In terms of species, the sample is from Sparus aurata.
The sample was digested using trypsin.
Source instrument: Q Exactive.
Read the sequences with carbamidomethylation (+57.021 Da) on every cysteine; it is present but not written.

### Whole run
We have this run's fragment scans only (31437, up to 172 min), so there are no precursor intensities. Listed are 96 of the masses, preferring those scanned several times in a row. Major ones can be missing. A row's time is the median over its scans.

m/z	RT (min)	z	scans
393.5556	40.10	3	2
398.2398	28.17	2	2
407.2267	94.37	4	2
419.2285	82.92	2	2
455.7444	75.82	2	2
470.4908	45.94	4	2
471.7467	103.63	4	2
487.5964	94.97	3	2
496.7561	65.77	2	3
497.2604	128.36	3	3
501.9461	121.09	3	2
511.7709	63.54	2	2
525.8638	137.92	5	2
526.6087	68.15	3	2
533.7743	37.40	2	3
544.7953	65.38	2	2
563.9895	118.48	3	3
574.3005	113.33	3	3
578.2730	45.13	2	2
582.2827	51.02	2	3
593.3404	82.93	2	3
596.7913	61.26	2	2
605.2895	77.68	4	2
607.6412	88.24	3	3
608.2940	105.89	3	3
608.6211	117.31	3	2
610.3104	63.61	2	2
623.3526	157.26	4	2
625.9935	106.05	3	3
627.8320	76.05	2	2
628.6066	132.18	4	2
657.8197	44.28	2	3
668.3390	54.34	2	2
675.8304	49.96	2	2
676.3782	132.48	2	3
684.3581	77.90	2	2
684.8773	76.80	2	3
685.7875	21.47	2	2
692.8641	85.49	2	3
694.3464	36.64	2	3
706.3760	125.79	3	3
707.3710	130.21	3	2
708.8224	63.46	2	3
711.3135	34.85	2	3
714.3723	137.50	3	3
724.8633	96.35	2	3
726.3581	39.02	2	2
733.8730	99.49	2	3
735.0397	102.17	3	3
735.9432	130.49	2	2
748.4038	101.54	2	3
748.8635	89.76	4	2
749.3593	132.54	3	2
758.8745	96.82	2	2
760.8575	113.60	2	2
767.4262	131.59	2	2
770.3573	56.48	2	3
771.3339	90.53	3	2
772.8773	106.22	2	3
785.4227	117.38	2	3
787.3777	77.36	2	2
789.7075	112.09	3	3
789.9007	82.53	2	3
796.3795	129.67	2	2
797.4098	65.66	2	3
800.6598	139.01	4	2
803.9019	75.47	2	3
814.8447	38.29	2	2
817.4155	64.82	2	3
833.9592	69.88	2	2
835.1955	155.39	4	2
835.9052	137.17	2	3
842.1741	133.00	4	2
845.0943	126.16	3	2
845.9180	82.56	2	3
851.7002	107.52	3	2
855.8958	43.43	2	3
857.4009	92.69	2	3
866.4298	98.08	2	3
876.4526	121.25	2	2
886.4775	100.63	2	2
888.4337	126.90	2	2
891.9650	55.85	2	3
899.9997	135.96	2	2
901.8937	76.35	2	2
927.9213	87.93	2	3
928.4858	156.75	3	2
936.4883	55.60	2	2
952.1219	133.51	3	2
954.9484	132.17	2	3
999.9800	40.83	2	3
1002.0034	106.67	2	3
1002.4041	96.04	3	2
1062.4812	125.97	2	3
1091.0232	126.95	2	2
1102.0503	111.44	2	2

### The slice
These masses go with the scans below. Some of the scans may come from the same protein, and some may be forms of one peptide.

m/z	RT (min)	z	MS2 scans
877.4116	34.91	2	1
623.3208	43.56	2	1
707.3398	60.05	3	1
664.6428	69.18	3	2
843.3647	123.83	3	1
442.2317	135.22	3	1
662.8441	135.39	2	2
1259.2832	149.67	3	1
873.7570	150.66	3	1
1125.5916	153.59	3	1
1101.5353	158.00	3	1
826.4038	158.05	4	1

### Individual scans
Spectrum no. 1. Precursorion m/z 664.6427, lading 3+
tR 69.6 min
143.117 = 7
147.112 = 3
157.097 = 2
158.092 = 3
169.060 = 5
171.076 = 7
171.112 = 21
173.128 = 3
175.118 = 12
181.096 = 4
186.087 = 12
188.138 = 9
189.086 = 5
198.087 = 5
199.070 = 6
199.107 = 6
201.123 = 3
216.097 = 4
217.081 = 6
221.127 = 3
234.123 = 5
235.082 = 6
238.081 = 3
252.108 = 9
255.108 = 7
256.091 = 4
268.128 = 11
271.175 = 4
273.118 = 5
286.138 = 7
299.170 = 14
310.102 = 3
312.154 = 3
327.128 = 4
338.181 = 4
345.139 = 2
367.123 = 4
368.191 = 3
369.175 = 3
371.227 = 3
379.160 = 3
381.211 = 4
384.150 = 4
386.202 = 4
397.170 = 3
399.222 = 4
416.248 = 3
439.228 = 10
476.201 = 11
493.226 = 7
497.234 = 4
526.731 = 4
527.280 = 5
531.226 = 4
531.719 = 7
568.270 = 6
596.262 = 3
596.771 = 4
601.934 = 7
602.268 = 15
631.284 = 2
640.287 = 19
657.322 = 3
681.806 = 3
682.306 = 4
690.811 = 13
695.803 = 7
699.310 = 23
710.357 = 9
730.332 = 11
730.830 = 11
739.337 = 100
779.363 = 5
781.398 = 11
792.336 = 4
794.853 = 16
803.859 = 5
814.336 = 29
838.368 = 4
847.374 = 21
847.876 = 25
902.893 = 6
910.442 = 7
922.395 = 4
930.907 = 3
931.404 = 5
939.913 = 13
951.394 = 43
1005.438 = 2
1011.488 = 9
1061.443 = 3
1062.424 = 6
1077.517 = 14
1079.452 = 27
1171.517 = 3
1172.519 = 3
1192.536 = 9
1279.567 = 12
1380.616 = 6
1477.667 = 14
ID: LGQSEPTSLQHDMETYR (very high)
Explained peaks: 143.117 = a2; 158.092 = y1-NH3; 171.076 = internal-TS-H2O; 171.112 = b2; 173.128 = internal-SL-CO; 175.118 = y1; 181.096 = internal-PT-H2O; 186.087 = internal-GQ; 189.086 = internal-TS; 198.087 = internal-QS-H2O; 199.070 = internal-SE-H2O; 199.107 = internal-PT; 201.123 = internal-SL; 216.097 = internal-QS; 217.081 = internal-SE; 255.108 = internal-GQS-H2O; 268.128 = internal-PTS-H2O; 271.175 = a3; 273.118 = internal-GQS; 286.138 = internal-PTS; 299.170 = b3; 327.128 = internal-QSE-H2O; 338.181 = y2; 345.139 = internal-QSE; 368.191 = b4-H2O; 369.175 = b4-NH3; 386.202 = b4; 399.222 = internal-PTSL; 439.228 = y3; 476.201 = y7^2; 497.234 = b5-H2O; 527.280 = internal-PTSLQ; 531.226 = y8-H2O^2; 531.719 = y8-NH3^2; 568.270 = y4; 596.771 = y9^2; 631.284 = y10-H2O^2; 640.287 = y10^2; 681.806 = y11-H2O^2; 682.306 = y11-H2O^2 13C; 690.811 = y11^2; 699.310 = y5; 730.332 = y12-H2O^2; 730.830 = y12-NH3^2; 739.337 = y12^2; 794.853 = y13-H2O^2; 803.859 = y13^2; 814.336 = y6; 838.368 = y14-H2O^2; 847.374 = y14^2; 847.876 = y14^2 13C; 902.893 = y15-NH3^2; 930.907 = y16-H2O^2; 931.404 = y16-NH3^2; 939.913 = y16^2; 951.394 = y7; 1061.443 = y8-H2O; 1062.424 = y8-NH3; 1079.452 = y8; 1192.536 = y9; 1279.567 = y10; 1380.616 = y11; 1477.667 = y12

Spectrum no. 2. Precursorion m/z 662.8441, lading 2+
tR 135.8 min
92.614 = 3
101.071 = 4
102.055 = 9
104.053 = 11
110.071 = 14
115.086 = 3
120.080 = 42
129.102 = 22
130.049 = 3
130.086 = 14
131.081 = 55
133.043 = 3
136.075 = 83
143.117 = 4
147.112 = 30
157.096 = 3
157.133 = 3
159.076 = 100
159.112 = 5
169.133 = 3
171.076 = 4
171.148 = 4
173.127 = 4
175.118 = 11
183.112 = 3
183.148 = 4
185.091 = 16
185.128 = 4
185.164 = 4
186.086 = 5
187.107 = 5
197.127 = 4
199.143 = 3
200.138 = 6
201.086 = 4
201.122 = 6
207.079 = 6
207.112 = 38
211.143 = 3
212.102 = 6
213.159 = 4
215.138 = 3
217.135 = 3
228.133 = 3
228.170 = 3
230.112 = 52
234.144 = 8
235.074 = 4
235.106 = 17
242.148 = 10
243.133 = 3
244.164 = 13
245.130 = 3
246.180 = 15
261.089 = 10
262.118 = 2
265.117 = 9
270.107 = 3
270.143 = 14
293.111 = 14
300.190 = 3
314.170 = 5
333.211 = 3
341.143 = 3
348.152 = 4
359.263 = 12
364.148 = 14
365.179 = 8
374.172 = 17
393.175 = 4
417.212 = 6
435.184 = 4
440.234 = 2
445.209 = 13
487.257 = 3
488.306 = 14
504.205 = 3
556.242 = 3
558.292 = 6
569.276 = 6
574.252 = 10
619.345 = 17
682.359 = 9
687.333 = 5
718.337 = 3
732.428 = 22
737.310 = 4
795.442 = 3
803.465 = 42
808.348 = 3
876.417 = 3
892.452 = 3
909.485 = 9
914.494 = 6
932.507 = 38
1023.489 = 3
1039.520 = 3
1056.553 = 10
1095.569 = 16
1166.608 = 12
ID: SAAYEALMEIVK (very high)
Explained peaks: 102.055 = imm(E); 104.053 = imm(M); 129.102 = y1-H2O; 130.086 = y1-NH3; 131.081 = a2; 136.075 = imm(Y); 147.112 = y1; 157.133 = internal-AL-CO; 159.076 = b2; 185.128 = internal-AL; 185.164 = internal-IV-CO; 201.086 = internal-EA; 207.112 = internal-AY-CO; 212.102 = b3-H2O; 213.159 = internal-IV; 215.138 = internal-EI-CO; 217.135 = internal-LM-CO; 228.170 = y2-H2O; 230.112 = b3; 235.106 = internal-AY; 243.133 = internal-EI; 245.130 = internal-LM; 246.180 = y2; 261.089 = internal-ME; 265.117 = internal-YE-CO; 293.111 = internal-YE; 314.170 = internal-EAL; 359.263 = y3; 364.148 = internal-AYE; 365.179 = a4; 374.172 = internal-LME; 393.175 = b4; 435.184 = internal-AAYE; 445.209 = internal-EALM; 487.257 = internal-LMEI; 488.306 = y4; 504.205 = b5-H2O; 619.345 = y5; 732.428 = y6; 803.465 = y7; 914.494 = y8-H2O; 932.507 = y8; 1095.569 = y9; 1166.608 = y10

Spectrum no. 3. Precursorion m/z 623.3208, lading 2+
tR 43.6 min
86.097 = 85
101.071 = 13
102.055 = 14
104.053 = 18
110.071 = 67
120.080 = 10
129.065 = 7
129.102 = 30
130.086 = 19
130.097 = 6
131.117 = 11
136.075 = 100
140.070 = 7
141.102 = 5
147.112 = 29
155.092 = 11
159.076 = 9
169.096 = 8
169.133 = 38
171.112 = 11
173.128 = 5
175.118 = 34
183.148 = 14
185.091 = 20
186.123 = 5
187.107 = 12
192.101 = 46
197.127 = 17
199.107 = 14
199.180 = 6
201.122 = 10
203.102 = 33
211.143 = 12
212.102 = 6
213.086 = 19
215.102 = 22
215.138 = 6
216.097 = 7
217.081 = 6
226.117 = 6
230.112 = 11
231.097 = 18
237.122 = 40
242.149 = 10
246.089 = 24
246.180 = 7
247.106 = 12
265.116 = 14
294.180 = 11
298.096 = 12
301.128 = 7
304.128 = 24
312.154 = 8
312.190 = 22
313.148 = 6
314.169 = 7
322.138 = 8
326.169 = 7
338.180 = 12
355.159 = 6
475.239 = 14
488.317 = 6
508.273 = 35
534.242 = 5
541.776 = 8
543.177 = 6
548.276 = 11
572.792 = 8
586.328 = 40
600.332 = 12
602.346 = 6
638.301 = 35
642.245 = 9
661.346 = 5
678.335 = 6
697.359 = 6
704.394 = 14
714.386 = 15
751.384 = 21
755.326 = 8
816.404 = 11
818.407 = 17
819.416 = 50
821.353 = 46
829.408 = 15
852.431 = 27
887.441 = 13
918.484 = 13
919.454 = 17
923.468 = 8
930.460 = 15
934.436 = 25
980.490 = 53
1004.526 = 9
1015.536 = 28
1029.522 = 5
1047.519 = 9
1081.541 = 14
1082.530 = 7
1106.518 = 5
ID: TEPVDSETVIR (very high)
Explained peaks: 86.097 = imm(L/I); 102.055 = imm(E); 175.118 = y1; 203.102 = a2; 213.086 = b2-H2O; 231.097 = b2; 312.154 = internal-PVD; 326.169 = internal-EPV; 488.317 = y4; 508.273 = y9^2; 572.792 = y10^2; 600.332 = y5-NH3; 704.394 = y6; 819.416 = y7; 918.484 = y8; 1015.536 = y9
Probable co-eluting peptide: YTGATIYHYR (2+), giving 265.116 = b2; 322.138 = b3; 338.180 = y2; 475.239 = y3; 638.301 = y4; 751.384 = y5; 852.431 = y6; 923.468 = y7; 980.490 = y8; 1081.541 = y9

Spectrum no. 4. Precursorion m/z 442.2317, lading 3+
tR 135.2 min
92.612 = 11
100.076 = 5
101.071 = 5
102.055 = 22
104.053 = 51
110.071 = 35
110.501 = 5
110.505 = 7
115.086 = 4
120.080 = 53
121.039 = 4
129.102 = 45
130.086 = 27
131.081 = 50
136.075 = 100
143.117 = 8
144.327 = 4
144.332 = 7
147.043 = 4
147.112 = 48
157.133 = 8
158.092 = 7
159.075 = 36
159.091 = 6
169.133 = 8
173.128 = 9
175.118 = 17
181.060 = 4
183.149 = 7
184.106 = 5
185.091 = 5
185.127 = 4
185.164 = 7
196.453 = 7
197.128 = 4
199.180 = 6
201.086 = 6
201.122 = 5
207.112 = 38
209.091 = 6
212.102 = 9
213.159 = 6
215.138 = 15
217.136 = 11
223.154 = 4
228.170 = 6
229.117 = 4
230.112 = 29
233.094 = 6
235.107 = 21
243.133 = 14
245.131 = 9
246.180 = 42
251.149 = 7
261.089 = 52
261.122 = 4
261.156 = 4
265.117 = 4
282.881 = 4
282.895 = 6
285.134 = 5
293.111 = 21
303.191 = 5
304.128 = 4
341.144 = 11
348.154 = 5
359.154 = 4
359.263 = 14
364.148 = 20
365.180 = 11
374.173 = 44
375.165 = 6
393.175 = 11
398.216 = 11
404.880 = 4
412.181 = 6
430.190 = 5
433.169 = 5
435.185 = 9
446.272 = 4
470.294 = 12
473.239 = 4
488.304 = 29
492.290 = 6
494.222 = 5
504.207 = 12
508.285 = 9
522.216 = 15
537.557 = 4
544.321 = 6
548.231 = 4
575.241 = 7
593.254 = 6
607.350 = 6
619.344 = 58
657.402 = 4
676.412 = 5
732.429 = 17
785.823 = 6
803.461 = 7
The same neutral mass as scan 2, at another charge. The peaks in common include scan 2's b4, y1, y2, y3, y4, y5, y6 and y7.
ID: SAAYEALMEIVK (very high)
Explained peaks: 102.055 = imm(E); 104.053 = imm(M); 129.102 = y1-H2O; 130.086 = y1-NH3; 131.081 = a2; 136.075 = imm(Y); 147.112 = y1; 157.133 = internal-AL-CO; 159.075 = b2; 185.127 = internal-AL; 185.164 = internal-IV-CO; 201.086 = internal-EA; 207.112 = internal-AY-CO; 212.102 = b3-H2O; 213.159 = internal-IV; 215.138 = internal-EI-CO; 217.136 = internal-LM-CO; 228.170 = y2-H2O; 230.112 = b3; 233.094 = internal-ME-CO; 235.107 = internal-AY; 243.133 = internal-EI; 245.131 = internal-LM; 246.180 = y2; 261.089 = internal-ME; 265.117 = internal-YE-CO; 293.111 = internal-YE; 359.263 = y3; 364.148 = internal-AYE; 365.180 = a4; 374.173 = internal-LME; 375.165 = b4-H2O; 393.175 = b4; 435.185 = internal-AAYE; 470.294 = y4-H2O; 473.239 = internal-MEIV; 488.304 = y4; 494.222 = a5; 504.207 = b5-H2O; 522.216 = b5; 575.241 = b6-H2O; 593.254 = b6; 619.344 = y5; 732.429 = y6; 803.461 = y7

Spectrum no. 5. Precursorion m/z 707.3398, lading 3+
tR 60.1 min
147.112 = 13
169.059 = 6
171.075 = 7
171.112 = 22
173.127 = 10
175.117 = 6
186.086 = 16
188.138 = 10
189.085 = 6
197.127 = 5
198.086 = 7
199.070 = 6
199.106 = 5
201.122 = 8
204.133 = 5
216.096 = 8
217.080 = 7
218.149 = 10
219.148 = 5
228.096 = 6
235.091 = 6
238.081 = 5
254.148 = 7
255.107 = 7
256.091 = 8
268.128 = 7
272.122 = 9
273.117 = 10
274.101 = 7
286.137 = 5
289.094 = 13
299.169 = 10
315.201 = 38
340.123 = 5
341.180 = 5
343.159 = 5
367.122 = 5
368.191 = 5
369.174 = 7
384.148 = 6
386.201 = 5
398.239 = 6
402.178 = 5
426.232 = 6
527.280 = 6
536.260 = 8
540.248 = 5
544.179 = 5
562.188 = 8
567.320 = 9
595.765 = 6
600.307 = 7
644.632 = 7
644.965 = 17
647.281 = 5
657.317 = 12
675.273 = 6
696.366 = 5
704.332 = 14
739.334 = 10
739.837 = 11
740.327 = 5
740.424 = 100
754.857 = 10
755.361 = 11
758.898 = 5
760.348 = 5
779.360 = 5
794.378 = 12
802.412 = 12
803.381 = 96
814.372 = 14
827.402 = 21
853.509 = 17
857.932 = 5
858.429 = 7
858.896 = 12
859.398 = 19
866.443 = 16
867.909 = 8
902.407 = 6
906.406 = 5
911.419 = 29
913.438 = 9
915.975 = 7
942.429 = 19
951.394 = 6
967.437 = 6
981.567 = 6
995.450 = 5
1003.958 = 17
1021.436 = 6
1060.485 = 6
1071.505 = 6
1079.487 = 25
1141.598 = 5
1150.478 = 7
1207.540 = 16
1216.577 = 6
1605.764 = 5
Relative to scan 1, this peptide measures about 128.09 Da heavier. Shared peaks include that scan's b2, b3 and b4. Moved by the same mass: that scan's y3 to 567.320 (y4 here), y4 to 696.366 (y5 here), y5 to 827.402 (y6 here), y6 to 942.429 (y7 here), y7 to 1079.487 (y8 here).
ID: LGQSEPTSLQHDMETYRK (very high)
Explained peaks: 147.112 = y1; 171.112 = b2; 255.107 = internal-GQS-H2O; 268.128 = internal-PTS-H2O; 273.117 = internal-GQS; 286.137 = internal-PTS; 299.169 = b3; 368.191 = b4-H2O; 369.174 = b4-NH3; 386.201 = b4; 527.280 = internal-PTSLQ; 540.248 = y8^2; 567.320 = y4; 595.765 = y9-NH3^2; 696.366 = y5; 704.332 = y11^2; 754.857 = y12^2; 755.361 = y12^2 13C; 794.378 = y13-H2O^2; 803.381 = y13^2; 827.402 = y6; 858.896 = y14-H2O^2; 859.398 = y14-NH3^2; 867.909 = y14^2; 902.407 = y15-H2O^2; 911.419 = y15^2; 942.429 = y7; 995.450 = y17-NH3^2; 1003.958 = y17^2; 1079.487 = y8; 1207.540 = y9; 1605.764 = y13
Probable co-eluting peptide: VDQSAVGFDYQGK (2+), giving 204.133 = y2; 343.159 = b3; 657.317 = b7; 814.372 = y7; 913.438 = y8; 1071.505 = y10

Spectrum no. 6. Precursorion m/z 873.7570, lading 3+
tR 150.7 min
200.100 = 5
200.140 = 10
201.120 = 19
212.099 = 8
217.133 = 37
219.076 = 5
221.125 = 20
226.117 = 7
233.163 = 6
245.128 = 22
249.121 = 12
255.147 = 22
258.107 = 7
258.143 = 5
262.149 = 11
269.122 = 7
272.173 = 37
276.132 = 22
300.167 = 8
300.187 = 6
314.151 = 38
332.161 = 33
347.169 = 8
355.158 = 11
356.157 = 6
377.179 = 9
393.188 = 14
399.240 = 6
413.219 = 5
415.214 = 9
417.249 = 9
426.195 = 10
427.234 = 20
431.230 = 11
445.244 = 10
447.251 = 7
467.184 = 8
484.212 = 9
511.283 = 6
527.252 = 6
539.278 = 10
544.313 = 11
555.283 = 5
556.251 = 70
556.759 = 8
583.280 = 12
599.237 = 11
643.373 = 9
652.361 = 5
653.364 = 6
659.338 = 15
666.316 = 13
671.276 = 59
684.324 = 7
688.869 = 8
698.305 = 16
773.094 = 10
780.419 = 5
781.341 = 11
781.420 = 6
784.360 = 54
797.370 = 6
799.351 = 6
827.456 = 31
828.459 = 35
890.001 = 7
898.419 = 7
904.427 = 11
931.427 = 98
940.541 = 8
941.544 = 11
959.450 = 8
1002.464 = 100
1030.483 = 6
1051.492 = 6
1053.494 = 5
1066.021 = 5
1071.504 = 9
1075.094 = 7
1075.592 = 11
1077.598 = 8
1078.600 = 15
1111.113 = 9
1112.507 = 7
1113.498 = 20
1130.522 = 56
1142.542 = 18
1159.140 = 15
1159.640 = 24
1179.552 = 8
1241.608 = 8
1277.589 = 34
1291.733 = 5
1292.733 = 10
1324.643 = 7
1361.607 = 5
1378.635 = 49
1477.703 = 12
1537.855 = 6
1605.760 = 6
ID: no reliable match

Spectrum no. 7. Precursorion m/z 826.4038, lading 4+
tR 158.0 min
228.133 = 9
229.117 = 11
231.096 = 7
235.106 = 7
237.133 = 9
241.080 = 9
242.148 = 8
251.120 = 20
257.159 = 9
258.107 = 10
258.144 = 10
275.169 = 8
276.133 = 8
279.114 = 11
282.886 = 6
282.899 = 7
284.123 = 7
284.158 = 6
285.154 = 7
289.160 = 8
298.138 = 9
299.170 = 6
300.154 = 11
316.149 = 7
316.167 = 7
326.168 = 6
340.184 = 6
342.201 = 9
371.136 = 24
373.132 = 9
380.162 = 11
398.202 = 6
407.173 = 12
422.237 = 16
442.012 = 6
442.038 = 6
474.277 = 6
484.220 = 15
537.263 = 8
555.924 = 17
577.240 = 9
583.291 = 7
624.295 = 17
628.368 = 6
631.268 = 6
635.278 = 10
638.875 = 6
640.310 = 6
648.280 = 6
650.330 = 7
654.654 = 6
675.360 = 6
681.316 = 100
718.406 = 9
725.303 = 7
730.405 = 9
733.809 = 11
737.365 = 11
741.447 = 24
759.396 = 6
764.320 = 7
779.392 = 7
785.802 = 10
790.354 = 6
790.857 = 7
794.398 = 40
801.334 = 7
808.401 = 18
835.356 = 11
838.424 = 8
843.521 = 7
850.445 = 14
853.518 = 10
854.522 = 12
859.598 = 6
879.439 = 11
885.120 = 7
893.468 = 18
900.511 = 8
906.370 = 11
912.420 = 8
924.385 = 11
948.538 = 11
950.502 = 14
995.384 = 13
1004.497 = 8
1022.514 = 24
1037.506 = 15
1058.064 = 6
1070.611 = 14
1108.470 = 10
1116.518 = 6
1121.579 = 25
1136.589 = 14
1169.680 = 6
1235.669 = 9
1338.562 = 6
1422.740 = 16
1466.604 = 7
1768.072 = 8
ID: MFQSTAGSGGVQEDALMAVSTLVEVLGSDFQK (high)
Explained peaks: 251.120 = a2; 257.159 = y2-H2O; 258.144 = y2-NH3; 275.169 = y2; 279.114 = b2; 285.154 = internal-GVQ; 300.154 = internal-DAL; 316.167 = internal-ALM; 342.201 = internal-LVE; 373.132 = internal-QED; 407.173 = b3; 422.237 = y3; 537.263 = y4; 577.240 = b5-H2O; 624.295 = y5; 648.280 = b6-H2O; 681.316 = y6; 794.398 = y7; 893.468 = y8; 906.370 = b10-H2O; 924.385 = b10; 1004.497 = y9-H2O; 1022.514 = y9; 1121.579 = y10; 1422.740 = y13; 1466.604 = b15

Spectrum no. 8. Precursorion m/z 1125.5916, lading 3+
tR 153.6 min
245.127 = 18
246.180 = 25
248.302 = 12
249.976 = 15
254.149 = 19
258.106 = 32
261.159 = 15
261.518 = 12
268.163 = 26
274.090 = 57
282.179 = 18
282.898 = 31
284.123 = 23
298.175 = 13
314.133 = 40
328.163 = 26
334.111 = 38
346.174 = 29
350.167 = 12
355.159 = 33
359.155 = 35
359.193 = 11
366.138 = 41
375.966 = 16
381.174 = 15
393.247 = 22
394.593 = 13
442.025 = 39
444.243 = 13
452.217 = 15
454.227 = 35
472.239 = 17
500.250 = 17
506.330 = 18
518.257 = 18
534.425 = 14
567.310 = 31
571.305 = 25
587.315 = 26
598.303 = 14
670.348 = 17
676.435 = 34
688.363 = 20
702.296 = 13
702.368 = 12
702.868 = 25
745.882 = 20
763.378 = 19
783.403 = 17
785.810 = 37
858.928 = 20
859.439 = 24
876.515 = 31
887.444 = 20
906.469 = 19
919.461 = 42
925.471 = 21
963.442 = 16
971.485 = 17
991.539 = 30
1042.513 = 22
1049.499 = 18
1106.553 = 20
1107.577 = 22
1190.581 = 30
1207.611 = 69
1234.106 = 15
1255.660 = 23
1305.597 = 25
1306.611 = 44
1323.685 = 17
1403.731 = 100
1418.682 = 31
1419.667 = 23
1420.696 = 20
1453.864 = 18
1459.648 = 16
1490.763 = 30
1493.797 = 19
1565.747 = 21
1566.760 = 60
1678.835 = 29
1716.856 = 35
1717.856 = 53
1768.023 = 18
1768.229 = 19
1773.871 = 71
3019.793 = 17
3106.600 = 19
ID: GLPFTATPQEVLSFLGPESPVTDDAEGLLFVK (high)
Explained peaks: 246.180 = y2; 258.106 = internal-AEG; 268.163 = b3; 284.123 = internal-GPE; 298.175 = internal-PVT; 314.133 = internal-PES; 328.163 = internal-PFT-H2O; 346.174 = internal-PFT; 355.159 = internal-PQE; 393.247 = y3; 454.227 = internal-PQEV; 506.330 = y4; 518.257 = internal-PFTAT; 567.310 = internal-PQEVL; 587.315 = b6; 670.348 = b7-H2O; 676.435 = y6; 688.363 = b7; 702.368 = y13^2; 745.882 = y14^2; 858.928 = y16^2; 876.515 = y8; 887.444 = y17^2; 991.539 = y9; 1042.513 = b10; 1190.581 = y11-NH3; 1207.611 = y11; 1323.685 = b13-H2O; 1403.731 = y13; 1490.763 = y14; 1716.856 = y16; 1717.856 = y16 13C; 1773.871 = y17

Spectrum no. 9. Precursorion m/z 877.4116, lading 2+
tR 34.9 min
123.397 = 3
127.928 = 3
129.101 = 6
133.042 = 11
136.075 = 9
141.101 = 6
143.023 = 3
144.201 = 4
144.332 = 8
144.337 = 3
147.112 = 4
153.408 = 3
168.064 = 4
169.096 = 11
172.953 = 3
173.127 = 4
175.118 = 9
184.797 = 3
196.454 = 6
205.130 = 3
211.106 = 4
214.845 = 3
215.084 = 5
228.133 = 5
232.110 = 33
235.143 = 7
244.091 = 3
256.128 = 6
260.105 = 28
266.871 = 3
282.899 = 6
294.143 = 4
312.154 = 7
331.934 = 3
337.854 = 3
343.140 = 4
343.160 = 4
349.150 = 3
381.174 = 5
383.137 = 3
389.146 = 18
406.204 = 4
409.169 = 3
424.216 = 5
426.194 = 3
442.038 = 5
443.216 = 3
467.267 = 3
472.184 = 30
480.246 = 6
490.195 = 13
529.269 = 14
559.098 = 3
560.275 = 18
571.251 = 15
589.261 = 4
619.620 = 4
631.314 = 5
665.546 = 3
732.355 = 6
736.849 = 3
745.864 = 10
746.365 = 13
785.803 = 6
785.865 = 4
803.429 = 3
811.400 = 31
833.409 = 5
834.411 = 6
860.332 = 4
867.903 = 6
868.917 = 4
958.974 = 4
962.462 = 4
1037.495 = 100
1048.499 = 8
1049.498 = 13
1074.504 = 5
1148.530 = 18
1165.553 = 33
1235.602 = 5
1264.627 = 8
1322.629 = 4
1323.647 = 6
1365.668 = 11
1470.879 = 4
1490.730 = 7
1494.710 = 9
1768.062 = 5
ID: CVETVQPEPNAPQER (very high)
Explained peaks: 133.042 = a1; 141.101 = internal-AP-CO; 169.096 = internal-AP; 175.118 = y1; 228.133 = internal-VQ; 232.110 = a2; 260.105 = b2; 389.146 = b3; 406.204 = y7^2; 426.194 = internal-APQE; 472.184 = b4-H2O; 490.195 = b4; 529.269 = y4; 571.251 = b5-H2O; 589.261 = b5; 811.400 = y7; 1037.495 = y9; 1148.530 = y10-NH3; 1165.553 = y10; 1264.627 = y11; 1365.668 = y12; 1494.710 = y13

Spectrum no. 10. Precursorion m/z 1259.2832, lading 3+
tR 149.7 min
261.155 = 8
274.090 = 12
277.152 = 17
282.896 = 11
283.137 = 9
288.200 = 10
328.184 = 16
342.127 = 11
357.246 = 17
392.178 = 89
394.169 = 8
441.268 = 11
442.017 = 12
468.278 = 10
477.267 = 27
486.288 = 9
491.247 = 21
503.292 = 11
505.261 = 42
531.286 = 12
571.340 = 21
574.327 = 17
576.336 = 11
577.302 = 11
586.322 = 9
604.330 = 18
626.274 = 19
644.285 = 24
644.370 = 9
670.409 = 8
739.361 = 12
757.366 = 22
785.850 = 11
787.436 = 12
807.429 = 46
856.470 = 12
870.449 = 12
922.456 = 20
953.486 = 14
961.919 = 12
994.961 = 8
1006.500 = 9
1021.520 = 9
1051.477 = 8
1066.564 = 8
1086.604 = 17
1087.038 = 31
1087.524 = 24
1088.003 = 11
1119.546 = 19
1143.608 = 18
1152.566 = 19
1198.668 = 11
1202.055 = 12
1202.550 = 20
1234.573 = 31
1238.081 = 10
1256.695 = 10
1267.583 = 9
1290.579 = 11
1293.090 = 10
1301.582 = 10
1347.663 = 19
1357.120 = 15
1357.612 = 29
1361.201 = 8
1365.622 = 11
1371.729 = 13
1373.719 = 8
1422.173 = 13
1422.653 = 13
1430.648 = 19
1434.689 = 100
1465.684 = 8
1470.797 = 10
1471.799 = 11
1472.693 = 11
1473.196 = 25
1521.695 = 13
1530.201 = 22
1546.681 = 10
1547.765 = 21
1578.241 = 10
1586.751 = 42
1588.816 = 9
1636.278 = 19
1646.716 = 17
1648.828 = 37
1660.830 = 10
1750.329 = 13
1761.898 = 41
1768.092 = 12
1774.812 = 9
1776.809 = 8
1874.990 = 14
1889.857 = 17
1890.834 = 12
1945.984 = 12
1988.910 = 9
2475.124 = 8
ID: YLDIVLDTLQQASQAQVDKTDYDMVDYLNELR (very high)
Explained peaks: 277.152 = b2; 288.200 = y2; 328.184 = internal-DIV; 392.178 = b3; 441.268 = internal-LDIV; 477.267 = a4; 491.247 = internal-VDYL; 505.261 = b4; 531.286 = y4; 576.336 = a5; 586.322 = b5-H2O; 604.330 = b5; 644.370 = y5; 807.429 = y6; 922.456 = y7; 994.961 = y16^2; 1021.520 = y8; 1152.566 = y9; 1202.055 = y20^2; 1202.550 = y20^2 13C; 1267.583 = y10; 1293.090 = y22-NH3^2; 1301.582 = y22^2; 1357.120 = y23-NH3^2; 1357.612 = y23-NH3^2 13C; 1365.622 = y23^2; 1373.719 = b12; 1422.173 = y24^2; 1430.648 = y11; 1472.693 = y25^2; 1473.196 = y25^2 13C; 1521.695 = y26-NH3^2; 1530.201 = y26^2; 1578.241 = y27-NH3^2; 1586.751 = y27^2; 1588.816 = b14; 1636.278 = y28^2; 1646.716 = y13; 1750.329 = y30^2; 1774.812 = y14; 1889.857 = y15; 1988.910 = y16
Probable co-eluting peptide: DELGASAILTISLDNSMGGVATQVR (2+), giving 503.292 = y4; 574.327 = y5; 644.285 = b7; 757.366 = b8; 787.436 = y8; 870.449 = b9; 1119.546 = y11; 1234.573 = y12; 1347.663 = y13; 1434.689 = y14; 1547.765 = y15; 1648.828 = y16; 1761.898 = y17; 1874.990 = y18

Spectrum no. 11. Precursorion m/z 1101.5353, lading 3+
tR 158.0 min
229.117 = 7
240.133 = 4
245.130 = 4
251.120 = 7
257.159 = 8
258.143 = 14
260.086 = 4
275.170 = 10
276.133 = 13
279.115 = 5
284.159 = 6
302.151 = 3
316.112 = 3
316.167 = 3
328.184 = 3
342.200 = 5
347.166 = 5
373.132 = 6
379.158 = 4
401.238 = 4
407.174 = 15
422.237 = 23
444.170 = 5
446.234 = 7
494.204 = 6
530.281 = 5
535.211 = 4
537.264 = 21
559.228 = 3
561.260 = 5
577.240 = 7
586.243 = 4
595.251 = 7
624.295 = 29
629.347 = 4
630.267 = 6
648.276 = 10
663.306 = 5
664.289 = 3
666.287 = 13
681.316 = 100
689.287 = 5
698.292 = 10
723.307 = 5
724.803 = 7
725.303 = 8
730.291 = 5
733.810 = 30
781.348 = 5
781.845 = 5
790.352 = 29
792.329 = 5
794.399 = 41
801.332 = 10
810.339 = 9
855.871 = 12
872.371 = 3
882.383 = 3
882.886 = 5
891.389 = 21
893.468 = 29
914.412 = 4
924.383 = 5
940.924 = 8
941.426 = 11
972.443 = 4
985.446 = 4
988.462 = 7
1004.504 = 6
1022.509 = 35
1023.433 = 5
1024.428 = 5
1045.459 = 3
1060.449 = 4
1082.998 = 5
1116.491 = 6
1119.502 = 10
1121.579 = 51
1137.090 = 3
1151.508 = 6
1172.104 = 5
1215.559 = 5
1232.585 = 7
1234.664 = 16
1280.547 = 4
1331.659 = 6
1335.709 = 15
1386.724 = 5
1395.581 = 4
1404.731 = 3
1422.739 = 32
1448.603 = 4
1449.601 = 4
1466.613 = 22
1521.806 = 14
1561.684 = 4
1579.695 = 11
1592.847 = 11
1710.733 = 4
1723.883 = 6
The same neutral mass as scan 7, at another charge and at about the same time. Recurring here: that scan's y4, y5, y6, y7, y8, y9, y10 and y13.
ID: MFQSTAGSGGVQEDALMAVSTLVEVLGSDFQK (very high)
Explained peaks: 229.117 = internal-VE; 245.130 = internal-LM; 251.120 = a2; 257.159 = y2-H2O; 258.143 = y2-NH3; 260.086 = internal-GSD; 275.170 = y2; 276.133 = internal-FQ; 279.115 = b2; 302.151 = internal-MAV; 316.112 = internal-EDA; 316.167 = internal-ALM; 328.184 = internal-VEV; 342.200 = internal-LVE; 373.132 = internal-QED; 401.238 = internal-VSTL; 407.174 = b3; 422.237 = y3; 444.170 = internal-QEDA; 494.204 = b4; 537.264 = y4; 577.240 = b5-H2O; 595.251 = b5; 624.295 = y5; 648.276 = b6-H2O; 663.306 = y6-H2O; 664.289 = y6-NH3; 666.287 = b6; 681.316 = y6; 723.307 = b7; 792.329 = b8-H2O; 794.399 = y7; 810.339 = b8; 893.468 = y8; 924.383 = b10; 1004.504 = y9-H2O; 1022.509 = y9; 1121.579 = y10; 1151.508 = b12; 1234.664 = y11; 1280.547 = b13; 1335.709 = y12; 1395.581 = b14; 1404.731 = y13-H2O; 1422.739 = y13; 1448.603 = b15-H2O; 1449.601 = b15-H2O 13C; 1466.613 = b15; 1521.806 = y14; 1561.684 = b16-H2O; 1579.695 = b16; 1592.847 = y15; 1710.733 = b17; 1723.883 = y16

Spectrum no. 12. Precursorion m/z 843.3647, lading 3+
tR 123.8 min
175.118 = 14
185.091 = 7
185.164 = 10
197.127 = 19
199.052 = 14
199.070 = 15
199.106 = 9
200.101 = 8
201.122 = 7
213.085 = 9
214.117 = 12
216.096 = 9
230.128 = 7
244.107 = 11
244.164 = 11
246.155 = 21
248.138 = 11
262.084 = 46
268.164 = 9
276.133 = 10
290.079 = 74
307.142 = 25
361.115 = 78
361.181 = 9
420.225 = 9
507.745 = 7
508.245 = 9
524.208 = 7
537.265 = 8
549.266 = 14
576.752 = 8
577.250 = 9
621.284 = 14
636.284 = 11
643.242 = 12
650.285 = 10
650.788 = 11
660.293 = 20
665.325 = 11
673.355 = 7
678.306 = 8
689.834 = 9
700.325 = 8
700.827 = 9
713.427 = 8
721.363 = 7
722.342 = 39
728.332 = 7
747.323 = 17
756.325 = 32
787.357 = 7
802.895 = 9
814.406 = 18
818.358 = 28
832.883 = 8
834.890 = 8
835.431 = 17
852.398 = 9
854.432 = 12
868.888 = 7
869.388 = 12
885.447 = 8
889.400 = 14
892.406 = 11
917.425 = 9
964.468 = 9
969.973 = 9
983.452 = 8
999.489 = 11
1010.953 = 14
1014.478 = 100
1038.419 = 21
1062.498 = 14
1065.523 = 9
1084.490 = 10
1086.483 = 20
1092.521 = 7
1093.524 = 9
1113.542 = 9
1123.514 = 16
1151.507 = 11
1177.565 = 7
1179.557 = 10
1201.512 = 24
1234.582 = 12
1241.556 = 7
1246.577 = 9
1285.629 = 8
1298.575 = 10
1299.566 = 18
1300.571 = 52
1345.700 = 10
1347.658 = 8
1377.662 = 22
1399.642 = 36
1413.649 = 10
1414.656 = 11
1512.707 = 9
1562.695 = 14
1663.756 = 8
ID: CEAFGWNTYVVDGHDVEELCK (very high)
Explained peaks: 262.084 = a2; 276.133 = internal-AFG; 290.079 = b2; 307.142 = y2; 361.115 = b3; 420.225 = y3; 549.266 = y4; 650.788 = y11^2; 660.293 = y5-H2O; 678.306 = y5; 700.325 = y12^2; 700.827 = y12^2 13C; 889.400 = y15^2; 892.406 = y7; 1010.953 = y17^2; 1084.490 = y18^2; 1086.483 = y9; 1201.512 = y10; 1300.571 = y11; 1399.642 = y12; 1562.695 = y13; 1663.756 = y14
Probable co-eluting peptide: FNDEHIPDSPFIVPVASPSDDAR (3+), giving 175.118 = y1; 246.155 = y2; 361.181 = y3; 643.242 = b5; 747.323 = y7; 756.325 = b6; 818.358 = y8; 917.425 = y9; 1014.478 = y10; 1113.542 = y11

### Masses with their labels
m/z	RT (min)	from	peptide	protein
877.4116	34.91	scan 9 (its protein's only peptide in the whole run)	CVETVQPEPNAPQER	BTK (rests on one peptide)
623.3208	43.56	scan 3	TEPVDSETVIR	ESRP2
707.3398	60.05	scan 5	LGQSEPTSLQHDMETYRK	TKTL2
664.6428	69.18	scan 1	LGQSEPTSLQHDMETYR	TKTL2
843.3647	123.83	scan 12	CEAFGWNTYVVDGHDVEELCK	TKTL2
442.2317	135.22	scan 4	SAAYEALMEIVK	KPNB1
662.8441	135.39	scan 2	SAAYEALMEIVK	KPNB1
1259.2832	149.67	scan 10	YLDIVLDTLQQASQAQVDKTDYDMVDYLNELR	KPNB1
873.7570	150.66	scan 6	unknown	-
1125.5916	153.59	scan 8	GLPFTATPQEVLSFLGPESPVTDDAEGLLFVK	ESRP2
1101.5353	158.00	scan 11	MFQSTAGSGGVQEDALMAVSTLVEVLGSDFQK	KPNB1
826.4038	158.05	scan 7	MFQSTAGSGGVQEDALMAVSTLVEVLGSDFQK	KPNB1

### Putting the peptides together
- Scans 1, 5 and 12: 3 peptides of Transketolase (TKTL2, A0A671UQV0). These scans cover residues 187-204 and 206-226 of its 626 residues.
- Scans 2, 4, 7, 10 and 11: 3 peptides of Karyopherin (importin) beta 1 (KPNB1, A0A671W3J0). These scans cover residues 526-537, 614-645 and 731-762 of its 876 residues.
- Scans 3 and 8: 2 peptides of Epithelial splicing regulatory protein 2 (ESRP2, A0A671VGH8). These scans cover residues 221-231 and 335-366 of its 721 residues.